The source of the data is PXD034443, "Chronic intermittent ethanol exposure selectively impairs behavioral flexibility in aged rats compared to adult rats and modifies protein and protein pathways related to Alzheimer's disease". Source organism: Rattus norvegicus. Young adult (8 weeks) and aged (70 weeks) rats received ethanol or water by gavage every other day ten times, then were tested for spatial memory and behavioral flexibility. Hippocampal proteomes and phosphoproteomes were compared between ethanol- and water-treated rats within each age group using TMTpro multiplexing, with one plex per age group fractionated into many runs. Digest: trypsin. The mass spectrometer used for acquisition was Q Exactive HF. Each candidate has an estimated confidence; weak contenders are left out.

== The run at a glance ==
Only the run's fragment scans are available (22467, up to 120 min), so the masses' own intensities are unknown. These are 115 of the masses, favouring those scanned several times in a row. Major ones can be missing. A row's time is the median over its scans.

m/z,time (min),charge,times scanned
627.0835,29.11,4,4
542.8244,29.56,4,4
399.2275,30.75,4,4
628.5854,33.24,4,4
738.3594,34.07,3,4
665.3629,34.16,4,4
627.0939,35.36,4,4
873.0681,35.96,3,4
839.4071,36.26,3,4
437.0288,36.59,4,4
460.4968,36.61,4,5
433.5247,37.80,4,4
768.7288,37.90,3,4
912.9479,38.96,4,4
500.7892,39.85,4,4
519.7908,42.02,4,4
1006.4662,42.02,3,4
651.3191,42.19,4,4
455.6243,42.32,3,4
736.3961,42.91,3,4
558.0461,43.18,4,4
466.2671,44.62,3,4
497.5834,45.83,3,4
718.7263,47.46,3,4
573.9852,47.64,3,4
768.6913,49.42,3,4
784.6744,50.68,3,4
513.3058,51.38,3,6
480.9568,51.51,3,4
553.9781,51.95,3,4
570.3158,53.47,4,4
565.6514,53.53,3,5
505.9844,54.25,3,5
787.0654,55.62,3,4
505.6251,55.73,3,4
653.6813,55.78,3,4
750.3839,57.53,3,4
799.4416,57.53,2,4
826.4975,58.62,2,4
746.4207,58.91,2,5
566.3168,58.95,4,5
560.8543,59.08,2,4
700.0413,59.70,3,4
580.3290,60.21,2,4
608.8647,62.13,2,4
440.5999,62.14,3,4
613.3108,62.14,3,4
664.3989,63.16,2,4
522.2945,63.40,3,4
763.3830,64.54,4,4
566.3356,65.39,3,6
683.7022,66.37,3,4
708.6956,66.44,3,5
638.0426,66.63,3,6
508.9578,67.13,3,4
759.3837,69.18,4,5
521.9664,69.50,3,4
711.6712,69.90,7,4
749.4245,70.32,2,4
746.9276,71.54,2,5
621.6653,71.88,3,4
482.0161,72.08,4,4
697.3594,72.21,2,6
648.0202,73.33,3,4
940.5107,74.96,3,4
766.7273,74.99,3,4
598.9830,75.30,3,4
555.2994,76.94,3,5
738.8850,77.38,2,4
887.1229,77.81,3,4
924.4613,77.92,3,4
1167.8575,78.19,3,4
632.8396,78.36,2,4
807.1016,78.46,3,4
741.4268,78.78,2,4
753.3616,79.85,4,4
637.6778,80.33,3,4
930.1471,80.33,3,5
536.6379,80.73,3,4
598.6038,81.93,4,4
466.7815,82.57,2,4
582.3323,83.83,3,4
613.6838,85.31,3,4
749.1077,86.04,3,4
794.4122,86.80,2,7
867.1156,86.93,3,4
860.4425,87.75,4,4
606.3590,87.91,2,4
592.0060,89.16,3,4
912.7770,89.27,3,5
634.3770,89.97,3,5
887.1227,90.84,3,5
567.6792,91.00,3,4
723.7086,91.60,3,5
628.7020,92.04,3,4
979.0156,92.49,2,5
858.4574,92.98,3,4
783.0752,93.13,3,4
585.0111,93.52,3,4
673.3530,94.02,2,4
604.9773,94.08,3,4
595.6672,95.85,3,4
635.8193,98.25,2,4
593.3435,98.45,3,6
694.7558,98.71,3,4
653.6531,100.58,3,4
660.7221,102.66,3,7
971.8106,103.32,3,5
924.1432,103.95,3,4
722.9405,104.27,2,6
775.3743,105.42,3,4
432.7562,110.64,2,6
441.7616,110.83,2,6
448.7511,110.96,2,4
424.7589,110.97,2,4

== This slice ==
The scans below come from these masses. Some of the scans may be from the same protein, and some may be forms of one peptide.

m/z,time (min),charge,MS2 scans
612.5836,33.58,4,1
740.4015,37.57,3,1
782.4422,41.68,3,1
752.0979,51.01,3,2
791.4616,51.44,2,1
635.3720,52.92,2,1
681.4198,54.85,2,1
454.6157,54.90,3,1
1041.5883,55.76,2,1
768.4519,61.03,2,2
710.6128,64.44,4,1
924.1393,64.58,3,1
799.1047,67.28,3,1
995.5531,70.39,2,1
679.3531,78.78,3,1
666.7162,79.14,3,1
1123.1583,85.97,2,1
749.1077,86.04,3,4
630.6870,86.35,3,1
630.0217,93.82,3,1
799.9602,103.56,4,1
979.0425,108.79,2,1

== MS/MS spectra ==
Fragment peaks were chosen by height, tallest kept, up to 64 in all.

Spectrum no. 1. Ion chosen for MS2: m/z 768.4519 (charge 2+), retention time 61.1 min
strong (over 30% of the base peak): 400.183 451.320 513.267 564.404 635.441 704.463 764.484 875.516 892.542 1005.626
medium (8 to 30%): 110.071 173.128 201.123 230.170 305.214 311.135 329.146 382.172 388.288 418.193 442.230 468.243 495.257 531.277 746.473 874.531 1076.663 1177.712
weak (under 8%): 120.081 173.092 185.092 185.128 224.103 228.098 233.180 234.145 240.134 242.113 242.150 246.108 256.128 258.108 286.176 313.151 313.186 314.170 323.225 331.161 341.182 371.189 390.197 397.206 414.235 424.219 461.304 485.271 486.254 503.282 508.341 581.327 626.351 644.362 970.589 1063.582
Top candidate: ISGTTALQEALK(+304.21)
Probability correct: 0.99
Alternatives: none
From: CAP-Gly domain-containing linker protein 1 (Clip1, Q9JK25) (or a close relative)
Marked peaks:
173.092: internal TA
173.128: a2
185.128: internal AL
201.123: b2
228.098: internal SGT-H2O
240.134: b3-H2O
242.150: internal LQ
246.108: internal SGT
258.108: internal QE
286.176: internal TAL
305.214: cleaved tag
311.135: internal QEA-H2O
313.186: internal ALQ
314.170: internal EAL
329.146: internal QEA
331.161: internal GTTA
341.182: b4-H2O
414.235: internal TALQ
442.230: b5-H2O
451.320: y1
503.282: a6
513.267: b6-H2O
531.277: b6
564.404: y2
626.351: b7-H2O
635.441: y3
644.362: b7
746.473: y4-H2O
764.484: y4
874.531: y5-H2O
875.516: y5-NH3
892.542: y5
1005.626: y6
1076.663: y7
1177.712: y8

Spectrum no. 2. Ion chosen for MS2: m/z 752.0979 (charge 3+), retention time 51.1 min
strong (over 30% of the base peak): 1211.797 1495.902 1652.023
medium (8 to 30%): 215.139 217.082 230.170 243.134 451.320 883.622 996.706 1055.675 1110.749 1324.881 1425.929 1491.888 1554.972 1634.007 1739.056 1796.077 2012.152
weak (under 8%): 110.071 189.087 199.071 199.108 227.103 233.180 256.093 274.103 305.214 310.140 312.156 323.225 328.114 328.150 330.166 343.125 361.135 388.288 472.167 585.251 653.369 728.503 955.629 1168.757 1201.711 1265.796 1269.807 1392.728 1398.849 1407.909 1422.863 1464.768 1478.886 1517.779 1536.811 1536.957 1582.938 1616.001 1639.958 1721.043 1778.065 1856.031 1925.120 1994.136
Top candidate: LESEGSPETLTNLK(+304.21)K(+304.21)
Probability correct: 0.99
Alternatives: none
From: Very-long-chain (3R)-3-hydroxyacyl-CoA dehydratase (Hacd3, A6J5D7)
Marked peaks:
189.087: internal ES-CO
199.071: internal ES-H2O
199.108: internal PE-CO
215.139: a2
217.082: internal ES
227.103: internal PE
243.134: b2
256.093: internal SEG-H2O
274.103: internal SEG
305.214: cleaved tag
310.140: internal PET-H2O
312.156: b3-H2O
328.150: internal PET
330.166: b3
361.135: internal SEGS
451.320: y1
585.251: b6-H2O
883.622: y2
996.706: y3
1110.749: y4
1211.797: y5
1324.881: y6
1407.909: y7-H2O
1425.929: y7
1536.957: y8-H2O
1554.972: y8
1634.007: y9-H2O
1652.023: y9
1721.043: y10-H2O
1739.056: y10
1778.065: y11-H2O
1796.077: y11
1925.120: y12
1994.136: y13-H2O
2012.152: y13

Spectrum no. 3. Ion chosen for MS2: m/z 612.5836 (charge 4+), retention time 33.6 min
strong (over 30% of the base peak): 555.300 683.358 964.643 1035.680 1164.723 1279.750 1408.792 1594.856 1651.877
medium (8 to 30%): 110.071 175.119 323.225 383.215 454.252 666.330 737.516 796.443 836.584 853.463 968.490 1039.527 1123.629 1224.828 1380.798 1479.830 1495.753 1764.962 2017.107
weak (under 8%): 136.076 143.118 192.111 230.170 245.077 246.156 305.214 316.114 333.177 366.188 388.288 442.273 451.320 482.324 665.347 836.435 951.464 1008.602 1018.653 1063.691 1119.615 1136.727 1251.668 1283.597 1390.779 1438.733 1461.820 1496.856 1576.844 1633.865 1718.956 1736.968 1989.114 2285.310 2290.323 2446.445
Top candidate: (+304.21)-K(+304.21)VQAEDEAN(+0.98)GLQTAHAR
Probability correct: 0.99
Alternatives: none
From: CAP-Gly domain-containing linker protein 1 (Clip1, Q9JK25)
Marked peaks:
110.071: imm. H
175.119: y1
192.111: y3++
245.077: internal ED
246.156: y2
305.214: cleaved tag
316.114: internal AED
333.177: y6-H2O++
366.188: y3-NH3
383.215: y3
454.252: y4
555.300: y5
665.347: y6-H2O
666.330: y6-NH3
683.358: y6
737.516: b1
796.443: y7
836.435: y8-NH3
836.584: b2
853.463: y8
951.464: y9-NH3
964.643: b3
968.490: y9
1018.653: b4-NH3
1035.680: b4
1039.527: y10
1136.727: a5
1164.723: b5
1279.750: b6
1283.597: y12
1380.798: a7
1390.779: b7-H2O
1408.792: b7
1461.820: b8-H2O
1479.830: b8
1576.844: b9-H2O
1594.856: b9
1633.865: b10-H2O
1651.877: b10
1736.968: a11
1764.962: b11

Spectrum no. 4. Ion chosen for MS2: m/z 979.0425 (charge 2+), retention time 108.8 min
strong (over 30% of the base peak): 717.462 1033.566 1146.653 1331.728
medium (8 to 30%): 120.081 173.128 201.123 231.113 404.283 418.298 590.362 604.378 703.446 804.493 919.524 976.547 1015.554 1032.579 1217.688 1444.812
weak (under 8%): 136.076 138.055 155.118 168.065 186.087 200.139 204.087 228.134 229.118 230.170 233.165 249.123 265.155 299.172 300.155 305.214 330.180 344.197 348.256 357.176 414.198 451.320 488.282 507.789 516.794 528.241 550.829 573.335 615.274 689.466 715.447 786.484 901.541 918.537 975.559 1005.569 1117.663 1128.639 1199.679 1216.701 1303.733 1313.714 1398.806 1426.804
Top candidate: (+304.21)-IWISNGGLADIFTVF
Probability correct: 0.99
Alternatives: none
From: Very long-chain specific acyl-CoA dehydrogenase, mitochondrial (Acadvl, P45953)
Marked peaks:
120.081: imm. F
228.134: internal GGL
265.155: y2
299.172: internal GGLA
300.155: internal LAD
305.214: cleaved tag
357.176: internal GLAD
418.298: b1
604.378: b2
689.466: a3
717.462: b3
786.484: b4-H2O
804.493: b4
918.537: b5
975.559: b6
1015.554: b7-NH3
1032.579: b7
1128.639: b8-NH3
1199.679: b9-NH3
1216.701: b9
1303.733: a10
1313.714: b10-H2O
1331.728: b10
1426.804: b11-H2O
1444.812: b11

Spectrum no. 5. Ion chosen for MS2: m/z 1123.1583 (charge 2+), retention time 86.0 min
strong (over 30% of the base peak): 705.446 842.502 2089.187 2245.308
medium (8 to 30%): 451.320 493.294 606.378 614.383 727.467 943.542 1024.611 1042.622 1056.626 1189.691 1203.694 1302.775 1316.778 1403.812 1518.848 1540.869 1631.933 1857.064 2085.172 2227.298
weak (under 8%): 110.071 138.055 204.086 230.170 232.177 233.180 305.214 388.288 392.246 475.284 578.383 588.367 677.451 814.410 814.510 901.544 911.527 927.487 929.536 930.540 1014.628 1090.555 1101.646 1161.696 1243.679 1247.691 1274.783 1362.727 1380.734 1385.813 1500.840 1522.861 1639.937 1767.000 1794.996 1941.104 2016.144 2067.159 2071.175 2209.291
Top candidate: (+304.21)-STLVHSLFLTDLYK(+304.21)
Probability correct: 0.99
Alternatives: none
From: Septin-5 (Septin5, Q9JJM9)
Marked peaks:
110.071: imm. H
305.214: cleaved tag
392.246: b1
451.320: y1
475.284: b2-H2O
493.294: b2
578.383: a3
588.367: b3-H2O
606.378: b3
614.383: y2
677.451: a4
705.446: b4
727.467: y3
814.510: a5
842.502: b5
901.544: a6
911.527: b6-H2O
929.536: b6
943.542: y5
1014.628: a7
1024.611: b7-H2O
1042.622: b7
1056.626: y6
1161.696: a8
1189.691: b8
1203.694: y7
1274.783: a9
1302.775: b9
1316.778: y8
1385.813: b10-H2O
1403.812: b10
1500.840: b11-H2O
1518.848: b11
1522.861: y10-H2O
1540.869: y10
1631.933: b12
1639.937: y11
1767.000: a13
1794.996: b13
2245.308: precursor

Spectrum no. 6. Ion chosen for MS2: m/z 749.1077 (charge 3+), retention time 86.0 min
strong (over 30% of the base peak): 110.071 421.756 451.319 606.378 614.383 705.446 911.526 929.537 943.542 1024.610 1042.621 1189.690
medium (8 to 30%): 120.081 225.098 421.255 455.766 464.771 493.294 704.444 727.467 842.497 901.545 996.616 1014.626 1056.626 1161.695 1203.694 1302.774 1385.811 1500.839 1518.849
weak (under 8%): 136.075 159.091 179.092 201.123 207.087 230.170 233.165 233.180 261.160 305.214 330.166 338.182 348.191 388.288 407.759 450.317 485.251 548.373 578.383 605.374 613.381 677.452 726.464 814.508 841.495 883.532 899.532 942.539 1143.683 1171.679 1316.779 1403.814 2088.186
The same neutral mass as scan 5, in a different charge state and at about the same time. The peaks in common include that scan's b11, y1, y2, y3, y5, y6, y7 and y8.
Top candidate: (+304.21)-STLVHSLFLTDLYK(+304.21)
Probability correct: 0.99
Alternatives: none
From: Septin-5 (Septin5, Q9JJM9)
Marked peaks:
110.071: imm. H
120.081: imm. F
136.075: imm. Y
201.123: internal SL
207.087: internal HS-H2O
225.098: internal HS
233.165: internal LF-CO
261.160: internal LF
305.214: cleaved tag
330.166: internal LTD
338.182: internal HSL
348.191: internal SLF
421.756: b5++
451.319: y1
485.251: internal HSLF
493.294: b2
578.383: a3
606.378: b3
614.383: y2
677.452: a4
705.446: b4
727.467: y3
901.545: a6
911.526: b6-H2O
929.537: b6
943.542: y5
1014.626: a7
1024.610: b7-H2O
1042.621: b7
1056.626: y6
1161.695: a8
1171.679: b8-H2O
1189.690: b8
1203.694: y7
1302.774: b9
1316.779: y8
1385.811: b10-H2O
1403.814: b10
1500.839: b11-H2O
1518.849: b11

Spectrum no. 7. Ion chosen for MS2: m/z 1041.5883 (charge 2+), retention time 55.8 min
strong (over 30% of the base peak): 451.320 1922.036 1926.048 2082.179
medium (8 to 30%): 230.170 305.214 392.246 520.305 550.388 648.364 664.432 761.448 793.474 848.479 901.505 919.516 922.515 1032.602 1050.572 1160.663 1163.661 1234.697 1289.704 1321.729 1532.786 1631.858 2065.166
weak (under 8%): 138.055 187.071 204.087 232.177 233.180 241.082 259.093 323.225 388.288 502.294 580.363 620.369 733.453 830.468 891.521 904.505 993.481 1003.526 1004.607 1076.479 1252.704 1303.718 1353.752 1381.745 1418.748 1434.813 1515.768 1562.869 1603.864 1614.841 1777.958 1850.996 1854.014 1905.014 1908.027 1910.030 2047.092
Top candidate: (+304.21)-SQQLSALQEENVK(+304.21)
Probability correct: 0.99
Alternatives: none
From: CAP-Gly domain-containing linker protein 1 (Clip1, Q9JK25)
Marked peaks:
241.082: internal EE-H2O
259.093: internal EE
305.214: cleaved tag
392.246: b1
451.320: y1
502.294: b2-H2O
520.305: b2
550.388: y2
620.369: a3
648.364: b3
664.432: y3
733.453: a4
761.448: b4
793.474: y4
830.468: b5-H2O
848.479: b5
891.521: a6
901.505: b6-H2O
904.505: y5-H2O
919.516: b6
922.515: y5
1004.607: a7
1032.602: b7
1050.572: y6
1160.663: b8
1163.661: y7
1234.697: y8
1289.704: b9
1303.718: y9-H2O
1321.729: y9
1418.748: b10
1434.813: y10
1515.768: b11-NH3
1532.786: b11
1562.869: y11
1603.864: a12
1614.841: b12-NH3
1631.858: b12
2082.179: precursor

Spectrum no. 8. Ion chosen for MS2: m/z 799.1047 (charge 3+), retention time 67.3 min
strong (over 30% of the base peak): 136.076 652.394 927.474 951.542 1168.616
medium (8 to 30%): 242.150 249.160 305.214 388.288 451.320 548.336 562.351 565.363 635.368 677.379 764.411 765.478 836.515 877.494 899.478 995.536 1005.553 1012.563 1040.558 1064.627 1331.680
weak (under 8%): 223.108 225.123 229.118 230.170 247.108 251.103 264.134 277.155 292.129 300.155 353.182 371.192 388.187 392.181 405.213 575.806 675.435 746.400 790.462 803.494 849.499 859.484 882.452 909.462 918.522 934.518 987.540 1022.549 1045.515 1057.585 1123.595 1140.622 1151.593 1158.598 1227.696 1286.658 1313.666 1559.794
Top candidate: YSDK(+304.21)ELQYIDAISNK(+304.21)
Probability correct: 0.99
Alternatives: none
From: BAR/IMD domain-containing adapter protein 2 (Baiap2, Q6GMN2)
Marked peaks:
136.076: imm. Y
223.108: a2
229.118: internal ID
242.150: internal LQ
249.160: internal YI-CO
251.103: b2
264.134: internal QY-CO
277.155: internal YI
292.129: internal QY
300.155: internal IDA
305.214: cleaved tag
353.182: internal ELQ-H2O
371.192: internal ELQ
392.181: internal YID
405.213: internal LQY
451.320: y1
548.336: y2-NH3
562.351: internal K(+304.21)E
565.363: y2
575.806: b7-H2O++
635.368: y3-NH3
652.394: y3
675.435: internal K(+304.21)EL
677.379: internal DK(+304.21)E
764.411: internal SDK(+304.21)E
765.478: y4
790.462: internal DK(+304.21)EL
803.494: internal K(+304.21)ELQ
836.515: y5
899.478: a5
909.462: b5-H2O
927.474: b5
934.518: y6-NH3
951.542: y6
1012.563: a6
1022.549: b6-H2O
1040.558: b6
1064.627: y7
1140.622: a7
1151.593: b7-NH3
1168.616: b7
1227.696: y8
1313.666: b8-H2O
1331.680: b8
1559.794: b10

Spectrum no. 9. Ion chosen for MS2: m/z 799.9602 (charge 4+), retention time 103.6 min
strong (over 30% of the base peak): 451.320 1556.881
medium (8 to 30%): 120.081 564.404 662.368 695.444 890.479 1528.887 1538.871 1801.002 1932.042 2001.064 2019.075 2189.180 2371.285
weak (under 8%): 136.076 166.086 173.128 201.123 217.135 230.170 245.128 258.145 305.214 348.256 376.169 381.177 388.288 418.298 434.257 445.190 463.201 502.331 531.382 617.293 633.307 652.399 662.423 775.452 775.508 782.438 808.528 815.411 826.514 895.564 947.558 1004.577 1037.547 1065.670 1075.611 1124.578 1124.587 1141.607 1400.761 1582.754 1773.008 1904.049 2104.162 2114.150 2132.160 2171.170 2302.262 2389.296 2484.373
Top candidate: (+304.21)-EEVIDFSK(+304.21)PFMSLGISIMIK(+304.21)
Probability correct: 0.99
Alternatives: none
From: Glutamate receptor 2 (Gria2, P19491) (or a close relative)
Marked peaks:
120.081: imm. F
173.128: internal SL-CO
201.123: internal SL
217.135: internal PF-CO
245.128: internal PF
258.145: internal SLG
305.214: cleaved tag
376.169: internal PFM
434.257: b1
451.320: y1
463.201: internal PFMS
564.404: y2
633.307: internal PFMSLG
662.368: b3
695.444: y3
775.452: b4
782.438: internal DFSK(+304.21)
808.528: y4
890.479: b5
895.564: y5
1037.547: b6
1065.670: y7
1124.578: b7
1528.887: a8
1538.871: b8-H2O
1556.881: b8
1773.008: a10
1801.002: b10
1904.049: a11
1932.042: b11
2001.064: b12-H2O
2019.075: b12
2104.162: a13
2114.150: b13-H2O
2132.160: b13
2171.170: b14-H2O
2189.180: b14
2302.262: b15
2371.285: b16-H2O
2389.296: b16
2484.373: b17-H2O

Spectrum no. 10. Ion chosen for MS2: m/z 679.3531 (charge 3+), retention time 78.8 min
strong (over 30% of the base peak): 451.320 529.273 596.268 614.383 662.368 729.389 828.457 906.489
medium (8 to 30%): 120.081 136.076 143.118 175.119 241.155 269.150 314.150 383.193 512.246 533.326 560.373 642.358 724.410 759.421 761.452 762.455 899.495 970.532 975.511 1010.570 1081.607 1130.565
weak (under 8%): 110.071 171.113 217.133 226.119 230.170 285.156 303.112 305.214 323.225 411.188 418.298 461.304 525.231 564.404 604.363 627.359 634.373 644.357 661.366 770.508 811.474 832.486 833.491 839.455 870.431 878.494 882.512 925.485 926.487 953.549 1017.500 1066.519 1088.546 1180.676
Top candidate: (+304.21)-LDEPFC(+57.02)AAVSIPQER
Probability correct: 0.99
Alternatives: none
From: von Willebrand factor A domain containing 5B2 (Vwa5b2, D4A7U5)
Marked peaks:
120.081: imm. F
143.118: internal AV-CO
171.113: internal AV
175.119: y1
226.119: internal PQ
303.112: internal C(+57.02)AA
305.214: cleaved tag
418.298: b1
512.246: y4-NH3
529.273: y4
533.326: b2
634.373: a3
642.358: y5
644.357: b3-H2O
662.368: b3
729.389: y6
759.421: b4
828.457: y7
878.494: a5
899.495: y8
906.489: b5
970.532: y9
1066.519: b6
1130.565: y10

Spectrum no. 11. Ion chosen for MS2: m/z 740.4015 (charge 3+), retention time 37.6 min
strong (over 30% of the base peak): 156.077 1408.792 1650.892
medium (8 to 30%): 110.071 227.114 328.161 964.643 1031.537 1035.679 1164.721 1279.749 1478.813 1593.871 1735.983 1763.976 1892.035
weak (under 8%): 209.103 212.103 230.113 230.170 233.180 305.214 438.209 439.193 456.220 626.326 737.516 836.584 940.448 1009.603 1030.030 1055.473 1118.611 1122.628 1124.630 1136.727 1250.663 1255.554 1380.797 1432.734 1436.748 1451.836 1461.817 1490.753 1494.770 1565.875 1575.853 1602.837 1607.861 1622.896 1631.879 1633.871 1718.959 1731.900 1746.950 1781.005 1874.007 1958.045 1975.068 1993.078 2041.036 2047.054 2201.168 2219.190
Compared with scan 3, the neutral mass is about 228.12 Da lighter. Shared peaks include that scan's b1, b2, b3, b4, b5, b6 and b7. Shifted by that mass: that scan's y12 to 1055.473 (y10 here).
Top candidate: (+304.21)-K(+304.21)VQAEDEANGLQTAH
Probability correct: 0.99
Alternatives: none
From: CAP-Gly domain-containing linker protein 1 (Clip1, Q9JK25)
Marked peaks:
110.071: imm. H
156.077: y1
209.103: y2-H2O
212.103: internal QT-H2O
227.114: y2
230.113: internal QT
305.214: cleaved tag
328.161: y3
438.209: y4-H2O
439.193: y4-NH3
456.220: y4
626.326: y6
737.516: b1
836.584: b2
940.448: y9
964.643: b3
1035.679: b4
1055.473: y10
1136.727: a5
1164.721: b5
1255.554: y12
1279.749: b6
1380.797: a7
1408.792: b7
1461.817: b8-H2O
1565.875: a9
1575.853: b9-H2O
1593.871: b9
1622.896: a10
1633.871: b10-NH3
1650.892: b10
1735.983: a11
1746.950: b11-NH3
1763.976: b11
1892.035: b12
1975.068: b13-H2O
1993.078: b13
2219.190: precursor

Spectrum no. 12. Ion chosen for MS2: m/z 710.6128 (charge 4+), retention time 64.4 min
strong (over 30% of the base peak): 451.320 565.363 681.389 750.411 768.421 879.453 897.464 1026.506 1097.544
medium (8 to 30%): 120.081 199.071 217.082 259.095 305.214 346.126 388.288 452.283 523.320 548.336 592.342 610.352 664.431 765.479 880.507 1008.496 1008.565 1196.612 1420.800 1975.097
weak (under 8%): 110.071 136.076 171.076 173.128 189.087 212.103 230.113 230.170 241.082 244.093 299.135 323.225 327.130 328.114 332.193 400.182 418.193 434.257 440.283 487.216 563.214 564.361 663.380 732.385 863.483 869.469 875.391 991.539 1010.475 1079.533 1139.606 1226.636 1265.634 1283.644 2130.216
Top candidate: (+304.21)-FASASEEAVSTQTSMQDTVNK(+304.21)
Probability correct: 0.99
Alternatives: none
From: CAP-Gly domain-containing linker protein 1 (Clip1, Q9JK25)
Marked peaks:
120.081: imm. F
171.076: internal ST-H2O
189.087: internal ST
199.071: internal SE-H2O
212.103: internal TQ-H2O
217.082: internal SE
230.113: internal TQ
244.093: internal QD
305.214: cleaved tag
328.114: internal SEE-H2O
346.126: internal SEE
418.193: internal STQT
451.320: y1
452.283: b1
523.320: b2
548.336: y2-NH3
565.363: y2
592.342: b3-H2O
610.352: b3
663.380: b4-H2O
664.431: y3
681.389: b4
750.411: b5-H2O
765.479: y4
768.421: b5
863.483: y5-NH3
869.469: a6
879.453: b6-H2O
880.507: y5
897.464: b6
991.539: y6-NH3
1008.496: b7-H2O
1008.565: y6
1026.506: b7
1079.533: b8-H2O
1097.544: b8
1139.606: y7
1196.612: b9
1226.636: y8
1265.634: b10-H2O
1283.644: b10

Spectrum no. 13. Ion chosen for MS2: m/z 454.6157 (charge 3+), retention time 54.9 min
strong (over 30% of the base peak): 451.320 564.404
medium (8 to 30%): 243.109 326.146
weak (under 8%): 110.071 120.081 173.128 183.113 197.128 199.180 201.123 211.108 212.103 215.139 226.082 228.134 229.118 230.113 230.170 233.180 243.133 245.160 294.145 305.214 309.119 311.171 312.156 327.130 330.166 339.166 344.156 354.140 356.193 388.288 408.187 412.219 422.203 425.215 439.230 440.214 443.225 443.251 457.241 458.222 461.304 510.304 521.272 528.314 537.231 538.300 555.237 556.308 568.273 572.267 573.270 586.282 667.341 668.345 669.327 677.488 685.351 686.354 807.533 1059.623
Top candidate: INQTVEILK(+304.21)
Probability correct: 0.99
Alternatives: none
From: Septin-5 (Septin5, Q9JJM9)
Marked peaks:
173.128: internal TV-CO
183.113: internal TV-H2O
201.123: internal TV
211.108: b2-NH3
212.103: internal QT-H2O
215.139: internal EI-CO
228.134: b2
229.118: internal VE
230.113: internal QT
243.109: internal NQ
243.133: internal EI
305.214: cleaved tag
312.156: internal TVE-H2O
326.146: internal NQT-H2O
330.166: internal TVE
339.166: b3-NH3
344.156: internal NQT
356.193: b3
439.230: b4-H2O
440.214: b4-NH3
443.225: internal NQTV
443.251: internal TVEI
451.320: y1
457.241: b4
458.222: internal QTVE
528.314: a5
538.300: b5-H2O
556.308: b5
564.404: y2
667.341: b6-H2O
677.488: y3
685.351: b6

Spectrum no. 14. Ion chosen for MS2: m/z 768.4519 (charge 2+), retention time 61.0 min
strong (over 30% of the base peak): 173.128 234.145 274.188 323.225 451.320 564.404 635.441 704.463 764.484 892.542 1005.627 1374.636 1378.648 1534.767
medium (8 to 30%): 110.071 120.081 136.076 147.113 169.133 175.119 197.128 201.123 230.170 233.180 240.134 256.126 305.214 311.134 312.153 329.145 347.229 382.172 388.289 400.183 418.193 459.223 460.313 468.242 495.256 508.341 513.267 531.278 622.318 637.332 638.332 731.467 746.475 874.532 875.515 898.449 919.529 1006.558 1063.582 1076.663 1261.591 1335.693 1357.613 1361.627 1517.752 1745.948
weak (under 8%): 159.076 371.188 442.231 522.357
The same precursor as scan 1 and at about the same time. Recurring here: scan 1's b6, y1, y2, y3, y4, y5, y6 and y7.
Top candidate: ISGTTALQEALK(+304.21)
Probability correct: 0.99
Alternatives: none
From: CAP-Gly domain-containing linker protein 1 (Clip1, Q9JK25) (or a close relative)
Marked peaks:
173.128: a2
201.123: b2
240.134: b3-H2O
305.214: cleaved tag
311.134: internal QEA-H2O
329.145: internal QEA
442.231: b5-H2O
451.320: y1
513.267: b6-H2O
531.278: b6
564.404: y2
635.441: y3
746.475: y4-H2O
764.484: y4
874.532: y5-H2O
875.515: y5-NH3
892.542: y5
1005.627: y6
1076.663: y7

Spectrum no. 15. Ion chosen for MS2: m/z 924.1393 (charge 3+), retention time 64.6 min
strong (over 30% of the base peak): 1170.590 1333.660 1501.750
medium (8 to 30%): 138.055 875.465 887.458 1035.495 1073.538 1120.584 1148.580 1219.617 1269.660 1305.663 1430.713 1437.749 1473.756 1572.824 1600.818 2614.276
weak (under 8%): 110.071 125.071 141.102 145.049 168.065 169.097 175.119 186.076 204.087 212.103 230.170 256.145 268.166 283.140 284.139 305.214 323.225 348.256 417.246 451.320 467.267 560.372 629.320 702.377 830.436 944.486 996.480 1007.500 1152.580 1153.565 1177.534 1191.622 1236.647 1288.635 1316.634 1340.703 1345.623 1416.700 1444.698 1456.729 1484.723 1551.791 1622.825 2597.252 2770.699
Top candidate: (+304.21)-RGNAGDC(+57.02)LANPAVPWGQGVEIER
Probability correct: 0.99
Alternatives: none
From: Glutamate receptor 2 (Gria2, P19491)
Marked peaks:
141.102: internal PA-CO
169.097: internal PA
175.119: y1
212.103: internal NP
256.145: internal PW-CO
268.166: internal PAV
283.140: internal ANP
284.139: internal PW
305.214: cleaved tag
417.246: y3
702.377: y6
830.436: y7
875.465: b6
887.458: y8
1007.500: a7
1035.495: b7
1073.538: y9
1120.584: a8
1148.580: b8
1152.580: y10-H2O
1153.565: y10-NH3
1170.590: y10
1191.622: a9
1219.617: b9
1269.660: y11
1305.663: a10
1316.634: b10-NH3
1333.660: b10
1340.703: y12
1430.713: b11
1437.749: y13
1473.756: a12
1484.723: b12-NH3
1501.750: b12
1551.791: y14
1572.824: a13
1600.818: b13
1622.825: y15

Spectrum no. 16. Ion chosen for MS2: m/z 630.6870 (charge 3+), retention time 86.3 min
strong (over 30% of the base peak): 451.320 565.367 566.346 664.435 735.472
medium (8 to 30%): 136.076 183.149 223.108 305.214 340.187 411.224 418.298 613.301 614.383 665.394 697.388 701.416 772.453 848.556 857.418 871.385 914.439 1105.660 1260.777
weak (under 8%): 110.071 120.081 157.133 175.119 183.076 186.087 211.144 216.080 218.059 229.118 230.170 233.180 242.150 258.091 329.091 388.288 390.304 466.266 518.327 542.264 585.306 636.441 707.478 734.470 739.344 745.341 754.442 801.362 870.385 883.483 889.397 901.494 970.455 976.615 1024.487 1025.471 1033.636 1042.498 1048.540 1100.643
Top candidate: (+304.21)-LFVALQGC(+57.02)MDK(+304.21)
Probability correct: 0.99
Alternatives: none
From: Very long-chain specific acyl-CoA dehydrogenase, mitochondrial (Acadvl, P45953)
Marked peaks:
120.081: imm. F
186.087: internal QG
218.059: internal GC(+57.02)
242.150: internal LQ
305.214: cleaved tag
390.304: a1
418.298: b1
451.320: y1
565.367: b2
566.346: y2
636.441: a3
664.435: b3
697.388: y3
707.478: a4
735.472: b4
848.556: b5
857.418: y4
914.439: y5
976.615: b6
1024.487: y6-H2O
1025.471: y6-NH3
1033.636: b7
1042.498: y6

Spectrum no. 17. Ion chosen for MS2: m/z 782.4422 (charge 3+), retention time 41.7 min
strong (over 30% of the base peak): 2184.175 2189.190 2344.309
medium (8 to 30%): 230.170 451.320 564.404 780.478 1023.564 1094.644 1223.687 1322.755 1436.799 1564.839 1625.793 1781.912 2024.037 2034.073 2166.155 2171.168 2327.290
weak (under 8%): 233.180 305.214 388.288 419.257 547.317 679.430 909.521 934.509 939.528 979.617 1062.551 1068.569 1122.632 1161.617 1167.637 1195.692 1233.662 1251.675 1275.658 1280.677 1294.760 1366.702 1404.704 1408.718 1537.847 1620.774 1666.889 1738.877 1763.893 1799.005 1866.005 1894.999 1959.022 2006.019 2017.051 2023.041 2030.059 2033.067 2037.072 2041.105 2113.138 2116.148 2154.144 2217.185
Top candidate: (+304.21)-NQK(+304.21)DEVNETDLK(+304.21)
Probability correct: 0.99
Alternatives: none
From: Amino acid transporter heavy chain SLC3A2 (Slc3a2, Q794F9)
Marked peaks:
305.214: cleaved tag
419.257: b1
451.320: y1
547.317: b2
564.404: y2
679.430: y3
780.478: y4
909.521: y5
979.617: b3
1023.564: y6
1094.644: b4
1122.632: y7
1195.692: a5
1223.687: b5
1233.662: y8-H2O
1251.675: y8
1294.760: a6
1322.755: b6
1366.702: y9
1436.799: b7
1666.889: b9
1763.893: b10-H2O
1781.912: b10
1799.005: y10
1894.999: b11

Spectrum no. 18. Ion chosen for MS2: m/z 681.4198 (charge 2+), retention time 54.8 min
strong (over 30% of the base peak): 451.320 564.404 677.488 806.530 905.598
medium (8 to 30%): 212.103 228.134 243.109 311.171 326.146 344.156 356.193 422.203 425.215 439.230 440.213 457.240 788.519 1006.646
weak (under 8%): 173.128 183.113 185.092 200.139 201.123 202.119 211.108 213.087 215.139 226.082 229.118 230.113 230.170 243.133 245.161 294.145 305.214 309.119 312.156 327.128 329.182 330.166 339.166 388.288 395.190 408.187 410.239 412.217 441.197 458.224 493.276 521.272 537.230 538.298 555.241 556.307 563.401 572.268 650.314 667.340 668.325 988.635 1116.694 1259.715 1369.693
Same neutral mass as scan 13, in a different charge state and at about the same time. Recurring here: that scan's b2, b3, b4, b5, y1, y2 and y3.
Top candidate: INQTVEILK(+304.21)
Probability correct: 0.99
Alternatives: none
From: Septin-5 (Septin5, Q9JJM9)
Marked peaks:
173.128: internal TV-CO
183.113: internal TV-H2O
200.139: a2
201.123: internal TV
202.119: internal QT-CO
211.108: b2-NH3
212.103: internal QT-H2O
215.139: internal EI-CO
228.134: b2
229.118: internal VE
230.113: internal QT
243.109: internal NQ
243.133: internal EI
305.214: cleaved tag
311.171: internal QTV-H2O
312.156: internal TVE-H2O
326.146: internal NQT-H2O
329.182: internal QTV
330.166: internal TVE
339.166: b3-NH3
344.156: internal NQT
356.193: b3
439.230: b4-H2O
440.213: b4-NH3
451.320: y1
457.240: b4
458.224: internal QTVE
538.298: b5-H2O
556.307: b5
564.404: y2
667.340: b6-H2O
668.325: b6-NH3
677.488: y3
788.519: y4-H2O
806.530: y4
905.598: y5
988.635: y6-H2O
1006.646: y6
1116.694: y7-H2O

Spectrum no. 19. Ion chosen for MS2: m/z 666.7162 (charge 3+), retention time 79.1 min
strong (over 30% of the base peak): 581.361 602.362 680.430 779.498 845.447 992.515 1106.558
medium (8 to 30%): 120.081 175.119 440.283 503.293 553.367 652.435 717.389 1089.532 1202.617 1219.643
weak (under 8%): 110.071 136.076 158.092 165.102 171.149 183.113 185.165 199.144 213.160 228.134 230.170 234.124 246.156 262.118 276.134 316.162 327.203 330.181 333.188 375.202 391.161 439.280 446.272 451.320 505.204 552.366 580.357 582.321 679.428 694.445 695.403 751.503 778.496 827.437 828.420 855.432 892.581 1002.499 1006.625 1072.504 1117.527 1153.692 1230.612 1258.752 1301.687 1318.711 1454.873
Top candidate: (+304.21)-YLVVLNFQDVGLSAR
Probability correct: 0.99
Alternatives: none
From: Amino acid transporter heavy chain SLC3A2 (Slc3a2, Q794F9)
Marked peaks:
120.081: imm. F
136.076: imm. Y
158.092: y1-NH3
171.149: internal VV-CO
175.119: y1
185.165: internal LV-CO
199.144: internal VV
213.160: internal LV
228.134: internal LN
234.124: internal NF-CO
246.156: y2
262.118: internal NF
276.134: internal FQ
316.162: y3-NH3
327.203: internal VLN
333.188: y3
375.202: internal LNF
391.161: internal FQD
440.283: a1
446.272: y4
503.293: y5
505.204: internal NFQD
553.367: a2
581.361: b2
602.362: y6
652.435: a3
680.430: b3
717.389: y7
751.503: a4
779.498: b4
827.437: y8-H2O
828.420: y8-NH3
845.447: y8
892.581: b5
992.515: y9
1006.625: b6
1089.532: y10-NH3
1106.558: y10
1153.692: b7
1202.617: y11-NH3
1219.643: y11
1301.687: y12-NH3
1318.711: y12

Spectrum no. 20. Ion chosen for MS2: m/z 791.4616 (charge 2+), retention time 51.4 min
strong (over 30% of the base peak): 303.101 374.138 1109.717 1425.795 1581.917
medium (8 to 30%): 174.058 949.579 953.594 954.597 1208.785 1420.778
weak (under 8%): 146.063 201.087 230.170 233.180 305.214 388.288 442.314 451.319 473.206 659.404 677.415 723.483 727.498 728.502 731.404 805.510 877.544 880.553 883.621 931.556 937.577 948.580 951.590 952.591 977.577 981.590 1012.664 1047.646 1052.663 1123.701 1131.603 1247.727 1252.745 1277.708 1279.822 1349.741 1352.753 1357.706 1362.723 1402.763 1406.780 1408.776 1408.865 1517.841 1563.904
Top candidate: (+42.01)-MEAVPEK(+304.21)K(+304.21)
Probability correct: 0.99
Alternatives: none
From: Large ribosomal subunit protein uL30 (Rpl7, P05426)
Marked peaks:
146.063: a1
174.058: b1
201.087: internal EA
303.101: b2
305.214: cleaved tag
374.138: b3
451.319: y1
473.206: b4
659.404: internal PEK(+304.21)
883.621: y2
1012.664: y3
1109.717: y4
1131.603: b7
1208.785: y5
1279.822: y6
1408.865: y7
1581.917: precursor

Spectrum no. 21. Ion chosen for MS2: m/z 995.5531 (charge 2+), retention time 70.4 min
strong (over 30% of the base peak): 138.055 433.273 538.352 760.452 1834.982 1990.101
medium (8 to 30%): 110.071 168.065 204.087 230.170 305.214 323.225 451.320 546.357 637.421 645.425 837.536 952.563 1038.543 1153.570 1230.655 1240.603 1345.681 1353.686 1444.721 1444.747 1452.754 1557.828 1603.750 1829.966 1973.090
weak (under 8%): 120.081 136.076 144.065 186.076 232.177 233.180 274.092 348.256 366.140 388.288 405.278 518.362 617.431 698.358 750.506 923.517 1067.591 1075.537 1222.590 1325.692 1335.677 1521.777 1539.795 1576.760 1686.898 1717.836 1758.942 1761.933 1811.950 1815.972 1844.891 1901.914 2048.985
Top candidate: (+304.21)-QIVDYDDSLVSK(+304.21)
Probability correct: 0.99
Alternatives: none
From: Glutamate receptor 2 (Gria2, P19491)
Marked peaks:
136.076: imm. Y
305.214: cleaved tag
405.278: a1
433.273: b1
451.320: y1
518.362: a2
538.352: y2
546.357: b2
617.431: a3
637.421: y3
645.425: b3
750.506: y4
760.452: b4
837.536: y5
923.517: b5
952.563: y6
1038.543: b6
1067.591: y7
1153.570: b7
1222.590: b8-H2O
1230.655: y8
1240.603: b8
1325.692: a9
1335.677: b9-H2O
1345.681: y9
1353.686: b9
1444.747: y10
1452.754: b10
1521.777: b11-H2O
1539.795: b11
1557.828: y11
1990.101: precursor

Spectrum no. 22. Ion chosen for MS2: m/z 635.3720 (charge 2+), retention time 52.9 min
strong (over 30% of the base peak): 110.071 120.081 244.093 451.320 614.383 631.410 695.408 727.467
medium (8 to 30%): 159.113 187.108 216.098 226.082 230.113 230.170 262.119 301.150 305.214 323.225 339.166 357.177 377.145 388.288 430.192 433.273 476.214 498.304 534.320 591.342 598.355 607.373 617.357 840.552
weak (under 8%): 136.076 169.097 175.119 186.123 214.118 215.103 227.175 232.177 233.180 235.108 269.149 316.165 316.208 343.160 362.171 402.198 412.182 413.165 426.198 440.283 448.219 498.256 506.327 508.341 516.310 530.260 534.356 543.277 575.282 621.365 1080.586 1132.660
Top candidate: SVNELIYK(+304.21)
Probability correct: 0.99
Alternatives: none
From: Large ribosomal subunit protein uL30 (Rpl7, P05426)
Marked peaks:
136.076: imm. Y
159.113: a2
169.097: b2-H2O
187.108: b2
301.150: b3
305.214: cleaved tag
339.166: internal NEL-H2O
343.160: internal VNE
357.177: internal NEL
402.198: a4
412.182: b4-H2O
413.165: b4-NH3
430.192: b4
451.320: y1
543.277: b5
614.383: y2
727.467: y3
840.552: y4

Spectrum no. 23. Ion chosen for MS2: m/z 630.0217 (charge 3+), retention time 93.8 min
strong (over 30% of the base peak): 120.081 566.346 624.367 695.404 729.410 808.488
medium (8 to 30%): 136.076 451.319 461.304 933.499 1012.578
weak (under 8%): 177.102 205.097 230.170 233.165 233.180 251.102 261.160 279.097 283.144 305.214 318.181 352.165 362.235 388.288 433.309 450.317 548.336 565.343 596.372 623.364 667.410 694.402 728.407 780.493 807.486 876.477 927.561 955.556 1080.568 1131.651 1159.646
Top candidate: (+304.21)-GVYAIFGFYDK(+304.21)
Probability correct: 0.99
Alternatives: none
From: Glutamate receptor 2 (Gria2, P19491)
Marked peaks:
120.081: imm. F
136.076: imm. Y
177.102: internal FG-CO
205.097: internal FG
233.165: internal IF-CO
251.102: internal YD-CO
261.160: internal IF
279.097: internal YD
305.214: cleaved tag
318.181: internal IFG
352.165: internal FGF
362.235: b1
433.309: a2
451.319: y1
461.304: b2
548.336: y2-H2O
566.346: y2
596.372: a3
624.367: b3
667.410: a4
695.404: b4
729.410: y3
780.493: a5
808.488: b5
876.477: y4
927.561: a6
933.499: y5
955.556: b6
1012.578: b7
1080.568: y6
1131.651: a8
1159.646: b8

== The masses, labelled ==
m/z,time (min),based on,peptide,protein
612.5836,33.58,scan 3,(+304.21)-K(+304.21)VQAEDEAN(+0.98)GLQTAHAR,Clip1
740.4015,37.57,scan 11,(+304.21)-K(+304.21)VQAEDEANGLQTAH,Clip1
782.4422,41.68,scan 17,(+304.21)-NQK(+304.21)DEVNETDLK(+304.21),Slc3a2
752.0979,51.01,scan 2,LESEGSPETLTNLK(+304.21)K(+304.21),Hacd3
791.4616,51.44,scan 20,(+42.01)-MEAVPEK(+304.21)K(+304.21),Rpl7
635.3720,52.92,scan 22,SVNELIYK(+304.21),Rpl7
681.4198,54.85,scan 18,INQTVEILK(+304.21),Septin5
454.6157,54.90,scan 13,INQTVEILK(+304.21),Septin5
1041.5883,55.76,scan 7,(+304.21)-SQQLSALQEENVK(+304.21),Clip1
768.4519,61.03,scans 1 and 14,ISGTTALQEALK(+304.21),Clip1 (or a close relative)
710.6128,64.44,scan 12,(+304.21)-FASASEEAVSTQTSMQDTVNK(+304.21),Clip1
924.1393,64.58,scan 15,(+304.21)-RGNAGDC(+57.02)LANPAVPWGQGVEIER,Gria2
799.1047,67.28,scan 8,YSDK(+304.21)ELQYIDAISNK(+304.21),Baiap2
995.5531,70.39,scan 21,(+304.21)-QIVDYDDSLVSK(+304.21),Gria2
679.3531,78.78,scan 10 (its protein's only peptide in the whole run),(+304.21)-LDEPFC(+57.02)AAVSIPQER,Vwa5b2 (rests on one peptide)
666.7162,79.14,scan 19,(+304.21)-YLVVLNFQDVGLSAR,Slc3a2
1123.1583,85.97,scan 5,(+304.21)-STLVHSLFLTDLYK(+304.21),Septin5
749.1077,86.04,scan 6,(+304.21)-STLVHSLFLTDLYK(+304.21),Septin5
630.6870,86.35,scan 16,(+304.21)-LFVALQGC(+57.02)MDK(+304.21),Acadvl
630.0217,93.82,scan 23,(+304.21)-GVYAIFGFYDK(+304.21),Gria2
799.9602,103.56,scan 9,(+304.21)-EEVIDFSK(+304.21)PFMSLGISIMIK(+304.21),Gria2 (or a close relative)
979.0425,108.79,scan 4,(+304.21)-IWISNGGLADIFTVF,Acadvl

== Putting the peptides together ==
- Scans 1, 3, 7, 11, 12 and 14: 5 peptides of CAP-Gly domain-containing linker protein 1 (Clip1, Q9JK25). These scans cover residues 127-143, 346-357, 733-753 and 1042-1054 of its 1320 residues. 1 of the peptides could also come from a close relative.
- Scans 4 and 16: 2 peptides of Very long-chain specific acyl-CoA dehydrogenase, mitochondrial (Acadvl, P45953). These scans cover residues 248-262 and 470-480 of its 655 residues.
- Scans 5, 6, 13 and 18: 2 peptides of Septin-5 (Septin5, Q9JJM9). These scans cover residues 58-71 and 82-90 of its 369 residues.
- Scans 9, 15, 21 and 23: 4 peptides of Glutamate receptor 2 (Gria2, P19491). These scans cover residues 84-94, 261-272, 324-346 and 507-526 of its 883 residues. 1 of the peptides could also come from a close relative.
- Scans 17 and 19: 2 peptides of Amino acid transporter heavy chain SLC3A2 (Slc3a2, Q794F9). These scans cover residues 160-171 and 457-471 of its 527 residues.
- Scans 20 and 22: 2 peptides of Large ribosomal subunit protein uL30 (Rpl7, P05426). These scans cover residues 1-8 and 161-168 of its 260 residues.